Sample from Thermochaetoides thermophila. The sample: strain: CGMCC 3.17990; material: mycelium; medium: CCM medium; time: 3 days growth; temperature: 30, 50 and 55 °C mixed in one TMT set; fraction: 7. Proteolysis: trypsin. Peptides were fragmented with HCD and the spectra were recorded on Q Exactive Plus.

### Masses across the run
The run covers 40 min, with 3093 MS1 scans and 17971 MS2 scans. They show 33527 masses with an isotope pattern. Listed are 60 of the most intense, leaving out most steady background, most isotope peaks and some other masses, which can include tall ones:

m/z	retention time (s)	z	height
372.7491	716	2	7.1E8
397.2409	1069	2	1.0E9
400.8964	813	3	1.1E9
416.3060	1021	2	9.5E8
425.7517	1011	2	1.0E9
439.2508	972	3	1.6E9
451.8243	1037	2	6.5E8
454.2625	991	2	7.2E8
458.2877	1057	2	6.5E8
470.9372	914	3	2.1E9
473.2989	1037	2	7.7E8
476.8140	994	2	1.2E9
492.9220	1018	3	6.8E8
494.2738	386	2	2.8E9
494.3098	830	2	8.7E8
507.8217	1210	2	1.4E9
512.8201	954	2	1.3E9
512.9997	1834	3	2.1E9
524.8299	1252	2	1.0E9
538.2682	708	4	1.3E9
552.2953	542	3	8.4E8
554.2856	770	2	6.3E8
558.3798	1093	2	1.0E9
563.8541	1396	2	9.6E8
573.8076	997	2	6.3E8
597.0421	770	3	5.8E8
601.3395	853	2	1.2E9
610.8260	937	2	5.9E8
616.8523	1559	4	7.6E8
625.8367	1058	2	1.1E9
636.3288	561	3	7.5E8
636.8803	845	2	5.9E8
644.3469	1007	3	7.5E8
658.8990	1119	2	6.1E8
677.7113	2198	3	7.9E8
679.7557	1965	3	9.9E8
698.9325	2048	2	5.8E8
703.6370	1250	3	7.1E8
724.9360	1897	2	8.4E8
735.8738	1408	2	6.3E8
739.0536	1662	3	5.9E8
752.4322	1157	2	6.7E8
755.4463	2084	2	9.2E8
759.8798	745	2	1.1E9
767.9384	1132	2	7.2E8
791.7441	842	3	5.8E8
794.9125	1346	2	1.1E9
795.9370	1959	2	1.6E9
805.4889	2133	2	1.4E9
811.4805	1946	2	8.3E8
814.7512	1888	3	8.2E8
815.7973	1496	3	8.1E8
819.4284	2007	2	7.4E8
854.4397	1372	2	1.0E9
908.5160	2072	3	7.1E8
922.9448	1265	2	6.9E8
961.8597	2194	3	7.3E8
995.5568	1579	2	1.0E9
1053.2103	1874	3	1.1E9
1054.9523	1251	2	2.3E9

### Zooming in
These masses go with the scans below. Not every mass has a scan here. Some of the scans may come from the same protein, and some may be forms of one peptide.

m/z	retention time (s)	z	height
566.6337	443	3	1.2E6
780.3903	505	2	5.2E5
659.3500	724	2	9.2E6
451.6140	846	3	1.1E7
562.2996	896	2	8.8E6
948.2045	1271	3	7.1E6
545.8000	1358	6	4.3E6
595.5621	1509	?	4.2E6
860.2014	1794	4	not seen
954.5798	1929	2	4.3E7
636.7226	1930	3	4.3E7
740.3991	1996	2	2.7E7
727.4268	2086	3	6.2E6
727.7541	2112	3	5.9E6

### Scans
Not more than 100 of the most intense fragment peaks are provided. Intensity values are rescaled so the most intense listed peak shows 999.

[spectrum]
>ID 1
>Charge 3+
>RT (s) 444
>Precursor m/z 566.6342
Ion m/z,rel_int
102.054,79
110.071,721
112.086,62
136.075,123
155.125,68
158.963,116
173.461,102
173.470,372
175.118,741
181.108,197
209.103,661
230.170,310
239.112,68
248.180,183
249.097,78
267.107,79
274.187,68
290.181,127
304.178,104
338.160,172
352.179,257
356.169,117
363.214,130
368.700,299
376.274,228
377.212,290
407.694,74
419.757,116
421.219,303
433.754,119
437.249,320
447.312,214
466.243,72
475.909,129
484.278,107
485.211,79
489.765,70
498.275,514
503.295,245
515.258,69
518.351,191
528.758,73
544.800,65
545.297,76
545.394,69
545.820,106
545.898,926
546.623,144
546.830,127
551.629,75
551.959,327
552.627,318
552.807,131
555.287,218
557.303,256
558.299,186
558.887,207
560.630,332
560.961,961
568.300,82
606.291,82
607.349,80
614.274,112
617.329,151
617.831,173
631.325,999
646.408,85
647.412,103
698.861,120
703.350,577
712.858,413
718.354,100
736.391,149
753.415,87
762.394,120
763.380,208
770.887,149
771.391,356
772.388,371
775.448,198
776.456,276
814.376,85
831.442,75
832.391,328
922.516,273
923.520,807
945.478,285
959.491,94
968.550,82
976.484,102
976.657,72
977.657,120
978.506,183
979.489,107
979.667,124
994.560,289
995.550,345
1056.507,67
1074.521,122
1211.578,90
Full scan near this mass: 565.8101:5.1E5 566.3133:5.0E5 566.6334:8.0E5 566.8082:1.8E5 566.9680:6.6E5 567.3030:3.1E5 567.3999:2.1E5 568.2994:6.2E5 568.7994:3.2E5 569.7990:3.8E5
Ranked matches:
1. (+229.16)-RTHELEHEYVR - 99%
Identified fragments:
y1	175.12
y2	274.19
y3	437.25
y5	703.35
y5(2+)	352.18
y6	832.39
y7	945.48
y8	1074.52
y9	1211.58
y9(2+)	606.29
b4	753.42
b4(2+)	377.21
b5(2+)	433.75
b6	995.55
b6(2+)	498.28
b8(2+)	631.33
b9(2+)	712.86
b10(2+)	762.39
y6-H2O	814.38
y6-H2O(2+)	407.69
y8-H2O	1056.51
y8-H2O(2+)	528.76
b3-NH3	607.35
b3-NH3(2+)	304.18
b4-NH3	736.39
b4-NH3(2+)	368.70
b6-NH3(2+)	489.77
p-H2O(3+)	560.63
p-NH3(3+)	560.96
int. TH	239.11
int. HE-H2O	249.10
int. HE	267.11
E immonium	102.05
H immonium	110.07
R-NH3 immonium	112.09
Y immonium	136.08
cleaved tag	230.17

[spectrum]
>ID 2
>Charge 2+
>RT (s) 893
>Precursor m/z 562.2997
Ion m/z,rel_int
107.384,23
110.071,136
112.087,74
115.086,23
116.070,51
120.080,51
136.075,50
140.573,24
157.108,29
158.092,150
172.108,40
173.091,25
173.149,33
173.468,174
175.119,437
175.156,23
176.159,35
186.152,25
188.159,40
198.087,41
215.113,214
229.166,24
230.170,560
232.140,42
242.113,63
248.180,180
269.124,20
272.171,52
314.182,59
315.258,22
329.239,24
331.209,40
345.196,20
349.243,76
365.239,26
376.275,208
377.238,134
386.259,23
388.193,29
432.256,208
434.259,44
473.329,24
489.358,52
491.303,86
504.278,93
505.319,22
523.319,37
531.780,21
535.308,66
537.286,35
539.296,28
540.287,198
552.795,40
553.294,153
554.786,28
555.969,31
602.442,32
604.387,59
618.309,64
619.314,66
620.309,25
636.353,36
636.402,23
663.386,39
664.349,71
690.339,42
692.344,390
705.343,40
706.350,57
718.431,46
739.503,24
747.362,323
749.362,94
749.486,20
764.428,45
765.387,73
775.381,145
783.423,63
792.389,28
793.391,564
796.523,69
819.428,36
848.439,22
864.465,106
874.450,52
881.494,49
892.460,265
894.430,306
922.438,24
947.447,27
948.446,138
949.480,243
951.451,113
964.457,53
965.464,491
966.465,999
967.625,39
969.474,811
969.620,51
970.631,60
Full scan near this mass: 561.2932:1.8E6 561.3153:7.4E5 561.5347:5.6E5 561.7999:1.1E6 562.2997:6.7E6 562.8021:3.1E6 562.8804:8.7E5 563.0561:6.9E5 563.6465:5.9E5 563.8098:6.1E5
Ranked matches:
1. (+229.16)-FGEETVGR - 99%
Identified fragments:
y1	175.12
y2	232.14
y3	331.21
y4	432.26
y6	690.34
y7	747.36
b1	377.24
b2	434.26
b4	692.34
b5	793.39
b6	892.46
b7	949.48
y1-H2O	157.11
y1-NH3	158.09
y2-NH3	215.11
y3-NH3	314.18
b5-H2O	775.38
b6-H2O	874.45
a1	349.24
a3	535.31
a4	664.35
a6	864.47
p-H2O(2+)	553.29
R-NH3 immonium	112.09
F immonium	120.08
cleaved tag	230.17

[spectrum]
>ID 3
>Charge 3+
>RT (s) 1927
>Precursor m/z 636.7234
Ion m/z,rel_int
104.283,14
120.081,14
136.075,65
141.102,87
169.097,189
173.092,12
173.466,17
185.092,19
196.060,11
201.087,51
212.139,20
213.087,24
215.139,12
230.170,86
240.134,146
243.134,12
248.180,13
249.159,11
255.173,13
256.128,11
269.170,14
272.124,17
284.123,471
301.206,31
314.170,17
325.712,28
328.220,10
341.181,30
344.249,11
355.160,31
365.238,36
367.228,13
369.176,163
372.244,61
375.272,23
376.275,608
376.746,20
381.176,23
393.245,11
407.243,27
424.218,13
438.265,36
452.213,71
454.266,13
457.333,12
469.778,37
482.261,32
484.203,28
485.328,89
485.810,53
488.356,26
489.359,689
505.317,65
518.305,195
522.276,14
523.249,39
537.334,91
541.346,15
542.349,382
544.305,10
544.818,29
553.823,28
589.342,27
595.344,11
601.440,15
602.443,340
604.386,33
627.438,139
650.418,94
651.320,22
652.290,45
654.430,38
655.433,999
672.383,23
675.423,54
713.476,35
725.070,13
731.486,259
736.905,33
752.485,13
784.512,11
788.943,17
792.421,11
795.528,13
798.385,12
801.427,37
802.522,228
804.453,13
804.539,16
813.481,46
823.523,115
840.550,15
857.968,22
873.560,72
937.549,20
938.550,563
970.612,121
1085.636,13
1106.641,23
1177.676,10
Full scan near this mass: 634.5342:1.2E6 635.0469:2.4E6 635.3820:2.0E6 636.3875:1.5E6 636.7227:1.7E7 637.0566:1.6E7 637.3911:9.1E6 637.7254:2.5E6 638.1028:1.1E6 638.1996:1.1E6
Ranked matches:
1. (+229.16)-AALGLPADPAAELLK(+229.16) - 99%
Identified fragments:
y1	376.28
y2	489.36
y3	602.44
y4	731.49
y5	802.52
y6	873.56
y7	970.61
y7(2+)	485.81
y8	1085.64
b1	301.21
b2	372.24
b3	485.33
b4	542.35
b5	655.43
b6	752.49
b7	823.52
b8	938.55
b10	1106.64
b11	1177.68
y4-H2O	713.48
y5-H2O	784.51
a2	344.25
a3	457.33
a5	627.44
a7	795.53
int. PA-CO	141.10
int. PA	169.10
int. AE-CO	173.09
int. DP-CO	185.09
int. AE	201.09
int. DP	213.09
int. EL-CO	215.14
int. PAA	240.13
int. EL	243.13
int. AAE	272.12
int. PAD	284.12
int. AEL	314.17
int. ADPA	355.16
int. PAAE	369.18
int. PADP	381.18
int. PADPA	452.21
int. PAAEL	482.26
int. PADPAA	523.25
int. PAAELL	595.34
cleaved tag	230.17

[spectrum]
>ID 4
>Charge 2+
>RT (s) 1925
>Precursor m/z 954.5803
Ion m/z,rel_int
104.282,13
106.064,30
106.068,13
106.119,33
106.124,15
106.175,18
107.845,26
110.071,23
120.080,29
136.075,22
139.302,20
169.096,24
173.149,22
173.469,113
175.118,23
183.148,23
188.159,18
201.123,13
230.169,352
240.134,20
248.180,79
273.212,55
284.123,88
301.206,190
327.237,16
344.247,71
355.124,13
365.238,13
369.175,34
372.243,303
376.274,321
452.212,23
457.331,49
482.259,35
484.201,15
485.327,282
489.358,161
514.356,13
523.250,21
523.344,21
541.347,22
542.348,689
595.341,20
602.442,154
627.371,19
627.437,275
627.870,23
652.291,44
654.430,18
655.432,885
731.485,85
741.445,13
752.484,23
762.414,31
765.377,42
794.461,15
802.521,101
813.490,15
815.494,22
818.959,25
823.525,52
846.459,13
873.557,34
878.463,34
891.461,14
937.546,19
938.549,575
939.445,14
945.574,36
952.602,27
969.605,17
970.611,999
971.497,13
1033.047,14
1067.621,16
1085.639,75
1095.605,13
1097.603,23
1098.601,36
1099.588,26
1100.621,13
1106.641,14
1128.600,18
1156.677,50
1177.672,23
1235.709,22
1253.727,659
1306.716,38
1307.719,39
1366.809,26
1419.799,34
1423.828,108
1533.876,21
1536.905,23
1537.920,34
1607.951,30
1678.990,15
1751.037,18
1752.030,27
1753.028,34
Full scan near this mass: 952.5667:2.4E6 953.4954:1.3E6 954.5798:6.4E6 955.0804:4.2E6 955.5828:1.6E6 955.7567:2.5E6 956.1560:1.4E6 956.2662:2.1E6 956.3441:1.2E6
Same neutral mass as scan 3, at another charge and at about the same time. The peaks in common include that scan's y1, y2, y3, y4, y5, y6, y7 and y8.
Ranked matches:
1. (+229.16)-AALGLPADPAAELLK(+229.16) - 99%
Identified fragments:
y1	376.27
y2	489.36
y3	602.44
y4	731.49
y5	802.52
y6	873.56
y7	970.61
y8	1085.64
y9	1156.68
y10	1253.73
y10(2+)	627.37
y11	1366.81
y12	1423.83
y13	1536.91
y14	1607.95
b1	301.21
b2	372.24
b3	485.33
b4	542.35
b5	655.43
b6	752.48
b7	823.53
b8	938.55
b10	1106.64
b11	1177.67
b12	1306.72
b13	1419.80
y7-H2O	952.60
y8-H2O	1067.62
y10-H2O	1235.71
a1	273.21
a2	344.25
a3	457.33
a4	514.36
a5	627.44
p-H2O(2+)	945.57
int. PA	169.10
int. PAA	240.13
int. PAD	284.12
int. PAAE	369.18
int. PADPA	452.21
int. PAAEL	482.26
int. PADPAA	523.25
int. PAAELL	595.34
cleaved tag	230.17
y10(2+) iso1	627.87
b12 iso1	1307.72
y13 iso1	1537.92

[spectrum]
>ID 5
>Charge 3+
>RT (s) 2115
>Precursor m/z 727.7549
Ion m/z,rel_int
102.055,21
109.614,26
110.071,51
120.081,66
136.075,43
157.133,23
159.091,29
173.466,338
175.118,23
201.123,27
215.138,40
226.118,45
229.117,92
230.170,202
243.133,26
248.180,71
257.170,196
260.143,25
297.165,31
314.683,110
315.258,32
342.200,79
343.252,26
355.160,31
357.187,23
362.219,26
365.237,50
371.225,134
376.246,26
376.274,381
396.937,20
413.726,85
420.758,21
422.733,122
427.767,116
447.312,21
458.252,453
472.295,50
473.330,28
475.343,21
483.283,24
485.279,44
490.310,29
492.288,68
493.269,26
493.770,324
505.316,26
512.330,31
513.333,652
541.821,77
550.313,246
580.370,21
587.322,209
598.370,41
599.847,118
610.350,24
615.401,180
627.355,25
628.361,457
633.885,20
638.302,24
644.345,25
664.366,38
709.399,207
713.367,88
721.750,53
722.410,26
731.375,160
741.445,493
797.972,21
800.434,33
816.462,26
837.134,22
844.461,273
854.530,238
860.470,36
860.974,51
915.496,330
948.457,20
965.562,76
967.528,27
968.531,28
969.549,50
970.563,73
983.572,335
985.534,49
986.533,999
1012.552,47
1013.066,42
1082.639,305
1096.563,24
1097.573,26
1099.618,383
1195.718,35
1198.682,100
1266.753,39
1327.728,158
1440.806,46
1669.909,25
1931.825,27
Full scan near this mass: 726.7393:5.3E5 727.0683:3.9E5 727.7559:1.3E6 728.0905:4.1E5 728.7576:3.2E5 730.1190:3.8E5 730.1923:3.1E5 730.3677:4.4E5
Ranked matches:
1. (+229.16)-LEN(+0.98)GSLAAIVEIIDHK(+229.16) - 99%
Identified fragments:
y1	376.27
y2	513.33
y2(2+)	257.17
y3	628.36
y3(2+)	314.68
y4	741.45
y4(2+)	371.23
y5	854.53
y5(2+)	427.77
y6	983.57
y6(2+)	492.29
y7	1082.64
y7(2+)	541.82
y8	1195.72
y8(2+)	598.37
y9	1266.75
y9(2+)	633.89
y13(2+)	797.97
b1	343.25
b2	472.30
b3	587.32
b4	644.35
b5	731.38
b6	844.46
b7	915.50
b8	986.53
b9	1099.62
b10	1198.68
b11	1327.73
b12	1440.81
y3-H2O	610.35
y4-H2O(2+)	362.22
y6-H2O	965.56
y6-H2O(2+)	483.28
b5-H2O	713.37
b8-H2O	968.53
a1	315.26
a6	816.46
p-H2O(3+)	721.75
int. SL	201.12
int. EI-CO	215.14
int. VE	229.12
int. EI	243.13
int. IVE	342.20
E immonium	102.06
H immonium	110.07
cleaved tag	230.17

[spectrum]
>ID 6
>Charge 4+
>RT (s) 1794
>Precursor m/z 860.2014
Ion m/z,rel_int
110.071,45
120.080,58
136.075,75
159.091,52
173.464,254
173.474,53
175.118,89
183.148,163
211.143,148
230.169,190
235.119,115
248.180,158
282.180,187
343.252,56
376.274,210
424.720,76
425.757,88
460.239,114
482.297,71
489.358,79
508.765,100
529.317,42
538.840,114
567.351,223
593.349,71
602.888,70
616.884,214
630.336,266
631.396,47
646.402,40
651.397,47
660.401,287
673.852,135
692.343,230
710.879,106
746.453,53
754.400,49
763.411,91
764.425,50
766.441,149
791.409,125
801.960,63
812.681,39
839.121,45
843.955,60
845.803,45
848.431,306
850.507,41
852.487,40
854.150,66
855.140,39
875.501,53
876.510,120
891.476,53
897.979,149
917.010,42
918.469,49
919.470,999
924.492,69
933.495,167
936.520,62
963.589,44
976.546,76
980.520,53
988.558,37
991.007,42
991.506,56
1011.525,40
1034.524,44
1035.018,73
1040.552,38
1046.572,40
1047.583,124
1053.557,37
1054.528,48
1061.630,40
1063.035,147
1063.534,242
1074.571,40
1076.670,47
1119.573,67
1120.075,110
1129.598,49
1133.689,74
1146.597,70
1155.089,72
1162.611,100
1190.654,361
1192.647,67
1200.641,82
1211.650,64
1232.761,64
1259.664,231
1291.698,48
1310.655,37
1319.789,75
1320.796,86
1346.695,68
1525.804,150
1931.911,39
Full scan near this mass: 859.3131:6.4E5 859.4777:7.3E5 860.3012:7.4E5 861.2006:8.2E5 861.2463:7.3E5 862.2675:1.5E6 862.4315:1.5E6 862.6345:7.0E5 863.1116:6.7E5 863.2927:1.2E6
Ranked matches:
1. (+229.16)-EFADVGAPLALGSDAPTAPHTPLGNIYVGTTR - 99%
Identified fragments:
y1	175.12
y9	980.52
y11	1190.65
y12	1291.70
y14	1525.80
y14(2+)	763.41
y17(2+)	897.98
y18(2+)	933.50
y19(2+)	991.01
y20(2+)	1034.52
y21(2+)	1063.04
y22(2+)	1119.57
y23(2+)	1155.09
y24(2+)	1211.65
b4	692.34
b5	791.41
b6	848.43
b7	919.47
b9	1129.60
b10	1200.64
y14-H2O(2+)	754.40
y18-H2O(2+)	924.49
y21-NH3(2+)	1054.53
y23-NH3(2+)	1146.60
a7	891.48
int. APL	282.18
H immonium	110.07
F immonium	120.08
Y immonium	136.08
cleaved tag	230.17
y19(2+) iso1	991.51
y20(2+) iso1	1035.02
y21(2+) iso1	1063.53
y22(2+) iso1	1120.08

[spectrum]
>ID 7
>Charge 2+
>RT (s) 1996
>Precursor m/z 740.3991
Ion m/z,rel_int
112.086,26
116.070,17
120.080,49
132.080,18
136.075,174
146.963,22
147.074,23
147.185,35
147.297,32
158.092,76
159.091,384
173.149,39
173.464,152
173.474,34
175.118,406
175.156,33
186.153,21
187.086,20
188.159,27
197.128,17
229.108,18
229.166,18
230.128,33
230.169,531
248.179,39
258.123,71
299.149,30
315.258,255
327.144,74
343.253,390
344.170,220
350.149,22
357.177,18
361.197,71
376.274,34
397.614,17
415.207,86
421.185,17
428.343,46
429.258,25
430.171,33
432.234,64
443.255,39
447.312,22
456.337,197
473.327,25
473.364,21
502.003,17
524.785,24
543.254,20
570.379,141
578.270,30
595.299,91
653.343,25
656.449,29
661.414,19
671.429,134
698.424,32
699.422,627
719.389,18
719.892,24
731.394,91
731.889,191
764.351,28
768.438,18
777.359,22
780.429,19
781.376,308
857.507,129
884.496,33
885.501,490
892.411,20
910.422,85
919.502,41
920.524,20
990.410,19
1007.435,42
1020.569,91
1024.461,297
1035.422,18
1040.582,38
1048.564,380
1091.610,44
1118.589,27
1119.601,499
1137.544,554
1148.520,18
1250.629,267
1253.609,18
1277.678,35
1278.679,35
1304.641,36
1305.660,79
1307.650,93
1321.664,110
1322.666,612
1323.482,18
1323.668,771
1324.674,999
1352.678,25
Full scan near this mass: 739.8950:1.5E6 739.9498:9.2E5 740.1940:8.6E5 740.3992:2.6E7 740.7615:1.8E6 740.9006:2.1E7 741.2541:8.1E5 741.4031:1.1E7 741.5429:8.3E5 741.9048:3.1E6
Ranked matches:
1. (+229.16)-LLNEWYAWR - 99%
Identified fragments:
y1	175.12
y2	361.20
y3	432.23
y4	595.30
y5	781.38
y6	910.42
y7	1024.46
y8	1137.54
b1	343.25
b2	456.34
b3	570.38
b4	699.42
b5	885.50
b6	1048.56
b7	1119.60
y1-NH3	158.09
y2-NH3	344.17
y3-NH3	415.21
y4-NH3	578.27
y5-NH3	764.35
y6-H2O	892.41
y7-NH3	1007.44
a1	315.26
a2	428.34
a4	671.43
a5	857.51
a6	1020.57
a7	1091.61
p-H2O(2+)	731.39
p-NH3(2+)	731.89
int. AW-CO	230.13
int. AW	258.12
int. WY	350.15
int. LNE	357.18
int. WYA	421.19
int. NEW	430.17
int. LNEW	543.25
R-NH3 immonium	112.09
Y immonium	136.08
W immonium	159.09
cleaved tag	230.17

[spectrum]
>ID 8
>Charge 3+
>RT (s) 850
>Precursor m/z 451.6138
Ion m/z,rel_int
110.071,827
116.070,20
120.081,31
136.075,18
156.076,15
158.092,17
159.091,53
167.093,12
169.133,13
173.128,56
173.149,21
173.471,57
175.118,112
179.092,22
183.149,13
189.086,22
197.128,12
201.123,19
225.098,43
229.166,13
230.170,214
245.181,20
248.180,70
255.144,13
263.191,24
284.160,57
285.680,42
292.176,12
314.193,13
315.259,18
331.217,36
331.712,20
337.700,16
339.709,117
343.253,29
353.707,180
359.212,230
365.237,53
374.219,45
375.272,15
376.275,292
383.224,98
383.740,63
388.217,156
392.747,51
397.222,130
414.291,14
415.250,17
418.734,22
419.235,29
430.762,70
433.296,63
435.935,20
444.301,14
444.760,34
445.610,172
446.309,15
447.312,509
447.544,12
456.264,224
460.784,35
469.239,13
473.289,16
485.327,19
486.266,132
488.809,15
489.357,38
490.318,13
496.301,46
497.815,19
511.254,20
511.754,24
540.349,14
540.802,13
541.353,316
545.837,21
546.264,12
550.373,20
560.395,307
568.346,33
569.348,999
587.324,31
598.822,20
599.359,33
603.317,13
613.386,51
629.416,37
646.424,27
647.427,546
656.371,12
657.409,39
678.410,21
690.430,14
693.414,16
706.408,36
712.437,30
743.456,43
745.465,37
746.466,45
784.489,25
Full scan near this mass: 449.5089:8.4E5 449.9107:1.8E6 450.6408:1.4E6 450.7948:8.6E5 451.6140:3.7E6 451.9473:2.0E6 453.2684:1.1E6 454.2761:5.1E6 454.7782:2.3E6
Ranked matches:
1. (+229.16)-EPLHSLAK(+229.16) - 99%
Identified fragments:
y1	376.28
y2	447.31
y3	560.40
y4	647.43
y5	784.49
y5(2+)	392.75
y7(2+)	497.82
b1	359.21
b2	456.26
b3	569.35
b4	706.41
b4(2+)	353.71
b5(2+)	397.22
y4-H2O	629.42
y5-H2O(2+)	383.74
y7-H2O(2+)	488.81
b5-H2O(2+)	388.22
b6-H2O(2+)	444.76
a1	331.22
a3	541.35
a4	678.41
p-H2O(3+)	445.61
int. SL-CO	173.13
int. SL	201.12
int. HS	225.10
H immonium	110.07
cleaved tag	230.17

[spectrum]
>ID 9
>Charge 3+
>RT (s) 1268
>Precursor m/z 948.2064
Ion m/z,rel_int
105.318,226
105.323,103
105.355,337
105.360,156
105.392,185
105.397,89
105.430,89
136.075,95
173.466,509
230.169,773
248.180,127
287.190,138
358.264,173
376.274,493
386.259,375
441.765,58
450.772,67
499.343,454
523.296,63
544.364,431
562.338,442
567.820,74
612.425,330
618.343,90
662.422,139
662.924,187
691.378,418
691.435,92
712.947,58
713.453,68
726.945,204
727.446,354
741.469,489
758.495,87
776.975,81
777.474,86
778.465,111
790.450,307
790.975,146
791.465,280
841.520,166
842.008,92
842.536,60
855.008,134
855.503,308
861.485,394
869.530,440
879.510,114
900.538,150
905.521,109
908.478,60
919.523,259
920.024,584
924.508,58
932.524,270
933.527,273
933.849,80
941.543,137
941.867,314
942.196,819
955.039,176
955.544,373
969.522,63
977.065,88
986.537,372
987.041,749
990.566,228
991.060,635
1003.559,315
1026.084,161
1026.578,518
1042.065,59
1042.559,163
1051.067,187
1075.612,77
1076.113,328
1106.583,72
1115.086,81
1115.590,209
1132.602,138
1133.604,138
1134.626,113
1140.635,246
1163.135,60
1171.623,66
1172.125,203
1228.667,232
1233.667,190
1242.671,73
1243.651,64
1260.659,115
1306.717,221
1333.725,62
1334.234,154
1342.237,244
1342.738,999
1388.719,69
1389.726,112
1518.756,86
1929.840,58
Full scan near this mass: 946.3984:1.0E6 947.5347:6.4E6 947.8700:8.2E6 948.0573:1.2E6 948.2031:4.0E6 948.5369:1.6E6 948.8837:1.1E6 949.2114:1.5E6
Ranked matches:
1. (+229.16)-GVLLEQPK(+229.16)EQQEAAAVEGEK(+229.16) picked at isotope +2 - 99%
Identified fragments:
y1	376.27
y3	562.34
y4	691.38
y5	790.45
y6	861.49
y7	932.52
y8	1003.56
y9	1132.60
y10	1260.66
y11	1388.72
y14(2+)	986.54
y16(2+)	1115.09
y17(2+)	1171.62
b1	287.19
b2	386.26
b3	499.34
b4	612.43
b5	741.47
b6	869.53
b8(2+)	662.42
b9(2+)	726.95
b10(2+)	790.98
b11(2+)	855.01
b12(2+)	919.52
b13(2+)	955.04
b14(2+)	990.57
b15(2+)	1026.08
b16(2+)	1075.61
y15-NH3(2+)	1042.07
y16-NH3(2+)	1106.58
a2	358.26
p-NH3(3+)	941.87
int. PK(+229.16)EQQE	969.52
cleaved tag	230.17
b8(2+) iso1	662.92
b9(2+) iso1	727.45
b11(2+) iso1	855.50
b12(2+) iso1	920.02
y7 iso1	933.53
p-NH3(3+) iso1	942.20
b13(2+) iso1	955.54
y14(2+) iso1	987.04
b14(2+) iso1	991.06
b15(2+) iso1	1026.58
y15-NH3(2+) iso1	1042.56
b16(2+) iso1	1076.11
y16(2+) iso1	1115.59
y9 iso1	1133.60
y17(2+) iso1	1172.13
y11 iso1	1389.73

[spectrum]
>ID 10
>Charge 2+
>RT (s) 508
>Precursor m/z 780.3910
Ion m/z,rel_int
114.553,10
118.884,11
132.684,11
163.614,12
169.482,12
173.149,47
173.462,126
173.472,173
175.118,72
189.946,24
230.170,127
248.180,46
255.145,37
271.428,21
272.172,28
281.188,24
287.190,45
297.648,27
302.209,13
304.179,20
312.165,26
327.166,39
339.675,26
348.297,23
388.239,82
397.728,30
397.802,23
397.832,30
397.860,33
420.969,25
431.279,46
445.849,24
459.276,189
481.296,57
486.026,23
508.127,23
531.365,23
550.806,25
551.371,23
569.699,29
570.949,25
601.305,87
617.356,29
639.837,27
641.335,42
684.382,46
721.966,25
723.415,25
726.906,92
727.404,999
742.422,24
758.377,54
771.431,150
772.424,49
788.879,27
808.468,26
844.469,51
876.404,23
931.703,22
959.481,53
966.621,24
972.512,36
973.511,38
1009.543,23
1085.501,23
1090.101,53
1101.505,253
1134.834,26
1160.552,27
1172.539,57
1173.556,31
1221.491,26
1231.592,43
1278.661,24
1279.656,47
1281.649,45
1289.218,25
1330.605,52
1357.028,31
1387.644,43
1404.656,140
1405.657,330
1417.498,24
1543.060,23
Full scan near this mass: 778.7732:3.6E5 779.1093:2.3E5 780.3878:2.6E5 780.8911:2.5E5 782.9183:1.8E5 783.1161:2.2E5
Ranked matches:
1. (+229.16)-GTAPQGW(+31.99)SNAGPR - 90%
Identified fragments:
y1	175.12
y2	272.17
y6	601.31
y8	876.40
y10	1101.51
y11	1172.54
b1	287.19
b2	388.24
b3	459.28
b5	684.38
b7	959.48
b9	1160.55
b10	1231.59
y2-NH3	255.15
y3-NH3	312.17
a3	431.28
cleaved tag	230.17

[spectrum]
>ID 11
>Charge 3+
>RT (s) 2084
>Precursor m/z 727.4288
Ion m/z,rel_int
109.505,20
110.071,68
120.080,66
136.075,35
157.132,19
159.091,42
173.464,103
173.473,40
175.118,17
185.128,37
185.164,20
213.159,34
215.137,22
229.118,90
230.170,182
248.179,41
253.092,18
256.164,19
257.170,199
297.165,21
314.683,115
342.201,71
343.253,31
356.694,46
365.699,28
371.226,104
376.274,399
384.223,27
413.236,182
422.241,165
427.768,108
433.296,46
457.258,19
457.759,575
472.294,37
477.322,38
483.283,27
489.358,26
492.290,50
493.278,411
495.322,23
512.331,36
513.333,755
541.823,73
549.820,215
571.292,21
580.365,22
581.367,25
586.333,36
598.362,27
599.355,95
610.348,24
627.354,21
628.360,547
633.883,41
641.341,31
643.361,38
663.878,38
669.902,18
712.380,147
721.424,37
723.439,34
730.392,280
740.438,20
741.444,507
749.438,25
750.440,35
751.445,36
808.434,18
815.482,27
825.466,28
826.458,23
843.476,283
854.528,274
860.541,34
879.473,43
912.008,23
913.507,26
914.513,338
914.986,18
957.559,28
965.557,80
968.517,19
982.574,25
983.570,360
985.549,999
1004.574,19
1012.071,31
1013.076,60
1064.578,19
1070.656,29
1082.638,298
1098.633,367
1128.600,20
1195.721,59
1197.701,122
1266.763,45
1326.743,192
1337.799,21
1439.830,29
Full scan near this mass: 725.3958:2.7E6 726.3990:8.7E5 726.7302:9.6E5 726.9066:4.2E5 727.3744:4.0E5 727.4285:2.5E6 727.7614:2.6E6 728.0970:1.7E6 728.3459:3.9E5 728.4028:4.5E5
Against scan 5, the neutral mass is about 0.98 Da lighter. The peaks in common include scan 5's y6, y6(2+), y7, y7(2+), y8, y8(2+), y9 and y9(2+). Moved by the same mass: scan 5's b3 to 586.33, b4 to 643.36, b5 to 730.39, b6 to 843.48, b7 to 914.51.
Ranked matches:
1. (+229.16)-LENGSLAAIVEIIDHK(+229.16) - 99%
Identified fragments:
y1	376.27
y2	513.33
y2(2+)	257.17
y3	628.36
y3(2+)	314.68
y4	741.44
y4(2+)	371.23
y5	854.53
y5(2+)	427.77
y6	983.57
y6(2+)	492.29
y7	1082.64
y7(2+)	541.82
y8	1195.72
y8(2+)	598.36
y9	1266.76
y9(2+)	633.88
y10	1337.80
b1	343.25
b2	472.29
b3	586.33
b4	643.36
b5	730.39
b6	843.48
b7	914.51
b8	985.55
b9	1098.63
b10	1197.70
b11	1326.74
b12	1439.83
y2-H2O	495.32
y3-H2O	610.35
y4-H2O	723.44
y6-H2O	965.56
y6-H2O(2+)	483.28
b5-H2O	712.38
b6-H2O	825.47
b8-NH3	968.52
a6	815.48
a8	957.56
p-H2O(3+)	721.42
int. LA-CO	157.13
int. LA	185.13
int. IV-CO	185.16
int. IV	213.16
int. VE	229.12
int. DH	253.09
int. LAA	256.16
int. IVE	342.20
int. AIVE	413.24
H immonium	110.07
cleaved tag	230.17

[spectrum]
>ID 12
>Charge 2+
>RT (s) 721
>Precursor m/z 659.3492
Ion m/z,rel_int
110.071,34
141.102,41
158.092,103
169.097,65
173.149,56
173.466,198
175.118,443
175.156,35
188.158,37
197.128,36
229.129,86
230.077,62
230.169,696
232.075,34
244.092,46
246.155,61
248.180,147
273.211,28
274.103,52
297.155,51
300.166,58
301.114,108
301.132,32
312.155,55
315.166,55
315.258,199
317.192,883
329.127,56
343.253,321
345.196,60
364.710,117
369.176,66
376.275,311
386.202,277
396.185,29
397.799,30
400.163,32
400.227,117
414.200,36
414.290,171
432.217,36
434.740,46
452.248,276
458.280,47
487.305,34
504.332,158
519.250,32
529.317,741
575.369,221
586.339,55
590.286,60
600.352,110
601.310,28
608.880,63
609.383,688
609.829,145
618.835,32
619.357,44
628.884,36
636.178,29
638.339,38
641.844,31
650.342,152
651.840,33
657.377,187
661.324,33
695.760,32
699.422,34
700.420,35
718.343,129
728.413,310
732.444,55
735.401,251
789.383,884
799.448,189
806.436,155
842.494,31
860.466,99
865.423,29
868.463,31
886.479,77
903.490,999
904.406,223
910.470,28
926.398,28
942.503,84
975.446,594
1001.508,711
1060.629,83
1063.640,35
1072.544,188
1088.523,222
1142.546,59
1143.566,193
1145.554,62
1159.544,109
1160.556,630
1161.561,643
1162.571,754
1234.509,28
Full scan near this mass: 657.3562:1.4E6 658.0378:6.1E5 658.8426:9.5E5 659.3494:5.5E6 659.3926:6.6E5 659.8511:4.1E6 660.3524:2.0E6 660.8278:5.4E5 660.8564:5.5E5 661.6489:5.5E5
Ranked matches:
1. (+229.16)-LADAGAASDAAR - 99%
Identified fragments:
y1	175.12
y2	246.16
y3	317.19
y4	432.22
y5	519.25
y6	590.29
y7	661.32
y8	718.34
y9	789.38
y10	904.41
y11	975.45
b1	343.25
b2	414.29
b3	529.32
b4	600.35
b5	657.38
b6	728.41
b7	799.45
b8	886.48
b9	1001.51
b10	1072.54
y1-NH3	158.09
y2-NH3	229.13
y3-NH3	300.17
b8-H2O	868.46
a1	315.26
a6	700.42
p-H2O(2+)	650.34
int. DAG	244.09
int. ASD	274.10
cleaved tag	230.17

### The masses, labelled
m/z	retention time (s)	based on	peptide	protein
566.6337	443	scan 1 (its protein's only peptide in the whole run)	(+229.16)-RTHELEHEYVR	Diphthine methyl ester synthase (G0S6Q9) (rests on one peptide)
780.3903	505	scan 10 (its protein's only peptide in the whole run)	(+229.16)-GTAPQGW(+31.99)SNAGPR	Carboxypeptidase (G0SFE3) (rests on one peptide)
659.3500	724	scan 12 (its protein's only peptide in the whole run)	(+229.16)-LADAGAASDAAR	Putative cap-binding protein (G0SE05) (rests on one peptide)
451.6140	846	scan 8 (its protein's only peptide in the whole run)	(+229.16)-EPLHSLAK(+229.16)	Xylanolytic transcriptional activator regulatory domain-containing protein (G0S5T0) (rests on one peptide)
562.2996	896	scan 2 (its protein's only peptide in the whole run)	(+229.16)-FGEETVGR	3-oxo-5-alpha-steroid 4-dehydrogenase-like protein (G0RZ39) (rests on one peptide)
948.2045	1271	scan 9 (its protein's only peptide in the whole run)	(+229.16)-GVLLEQPK(+229.16)EQQEAAAVEGEK(+229.16) picked at isotope +2	Monothiol glutaredoxin-5, mitochondrial (G0SFE8) (rests on one peptide)
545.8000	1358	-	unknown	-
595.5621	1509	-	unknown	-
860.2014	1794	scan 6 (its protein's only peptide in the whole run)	(+229.16)-EFADVGAPLALGSDAPTAPHTPLGNIYVGTTR	Amidohydrolase 3 domain-containing protein (G0SC11) (rests on one peptide)
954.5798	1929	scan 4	(+229.16)-AALGLPADPAAELLK(+229.16)	PRT1
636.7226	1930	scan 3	(+229.16)-AALGLPADPAAELLK(+229.16)	PRT1
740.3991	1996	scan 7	(+229.16)-LLNEWYAWR	PRT1
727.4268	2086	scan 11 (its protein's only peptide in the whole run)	(+229.16)-LENGSLAAIVEIIDHK(+229.16)	60S ribosomal protein L14-like protein (G0S1R0) (rests on one peptide)
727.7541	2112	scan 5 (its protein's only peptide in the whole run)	(+229.16)-LEN(+0.98)GSLAAIVEIIDHK(+229.16)	60S ribosomal protein L14-like protein (G0S1R0) (rests on one peptide)

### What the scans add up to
- Scans 3, 4 and 7: 2 peptides of Eukaryotic translation initiation factor 3 subunit B (PRT1, G0RXS6, Chaetomium thermophilum). These scans cover residues 681-689 and 701-715 of its 746 residues.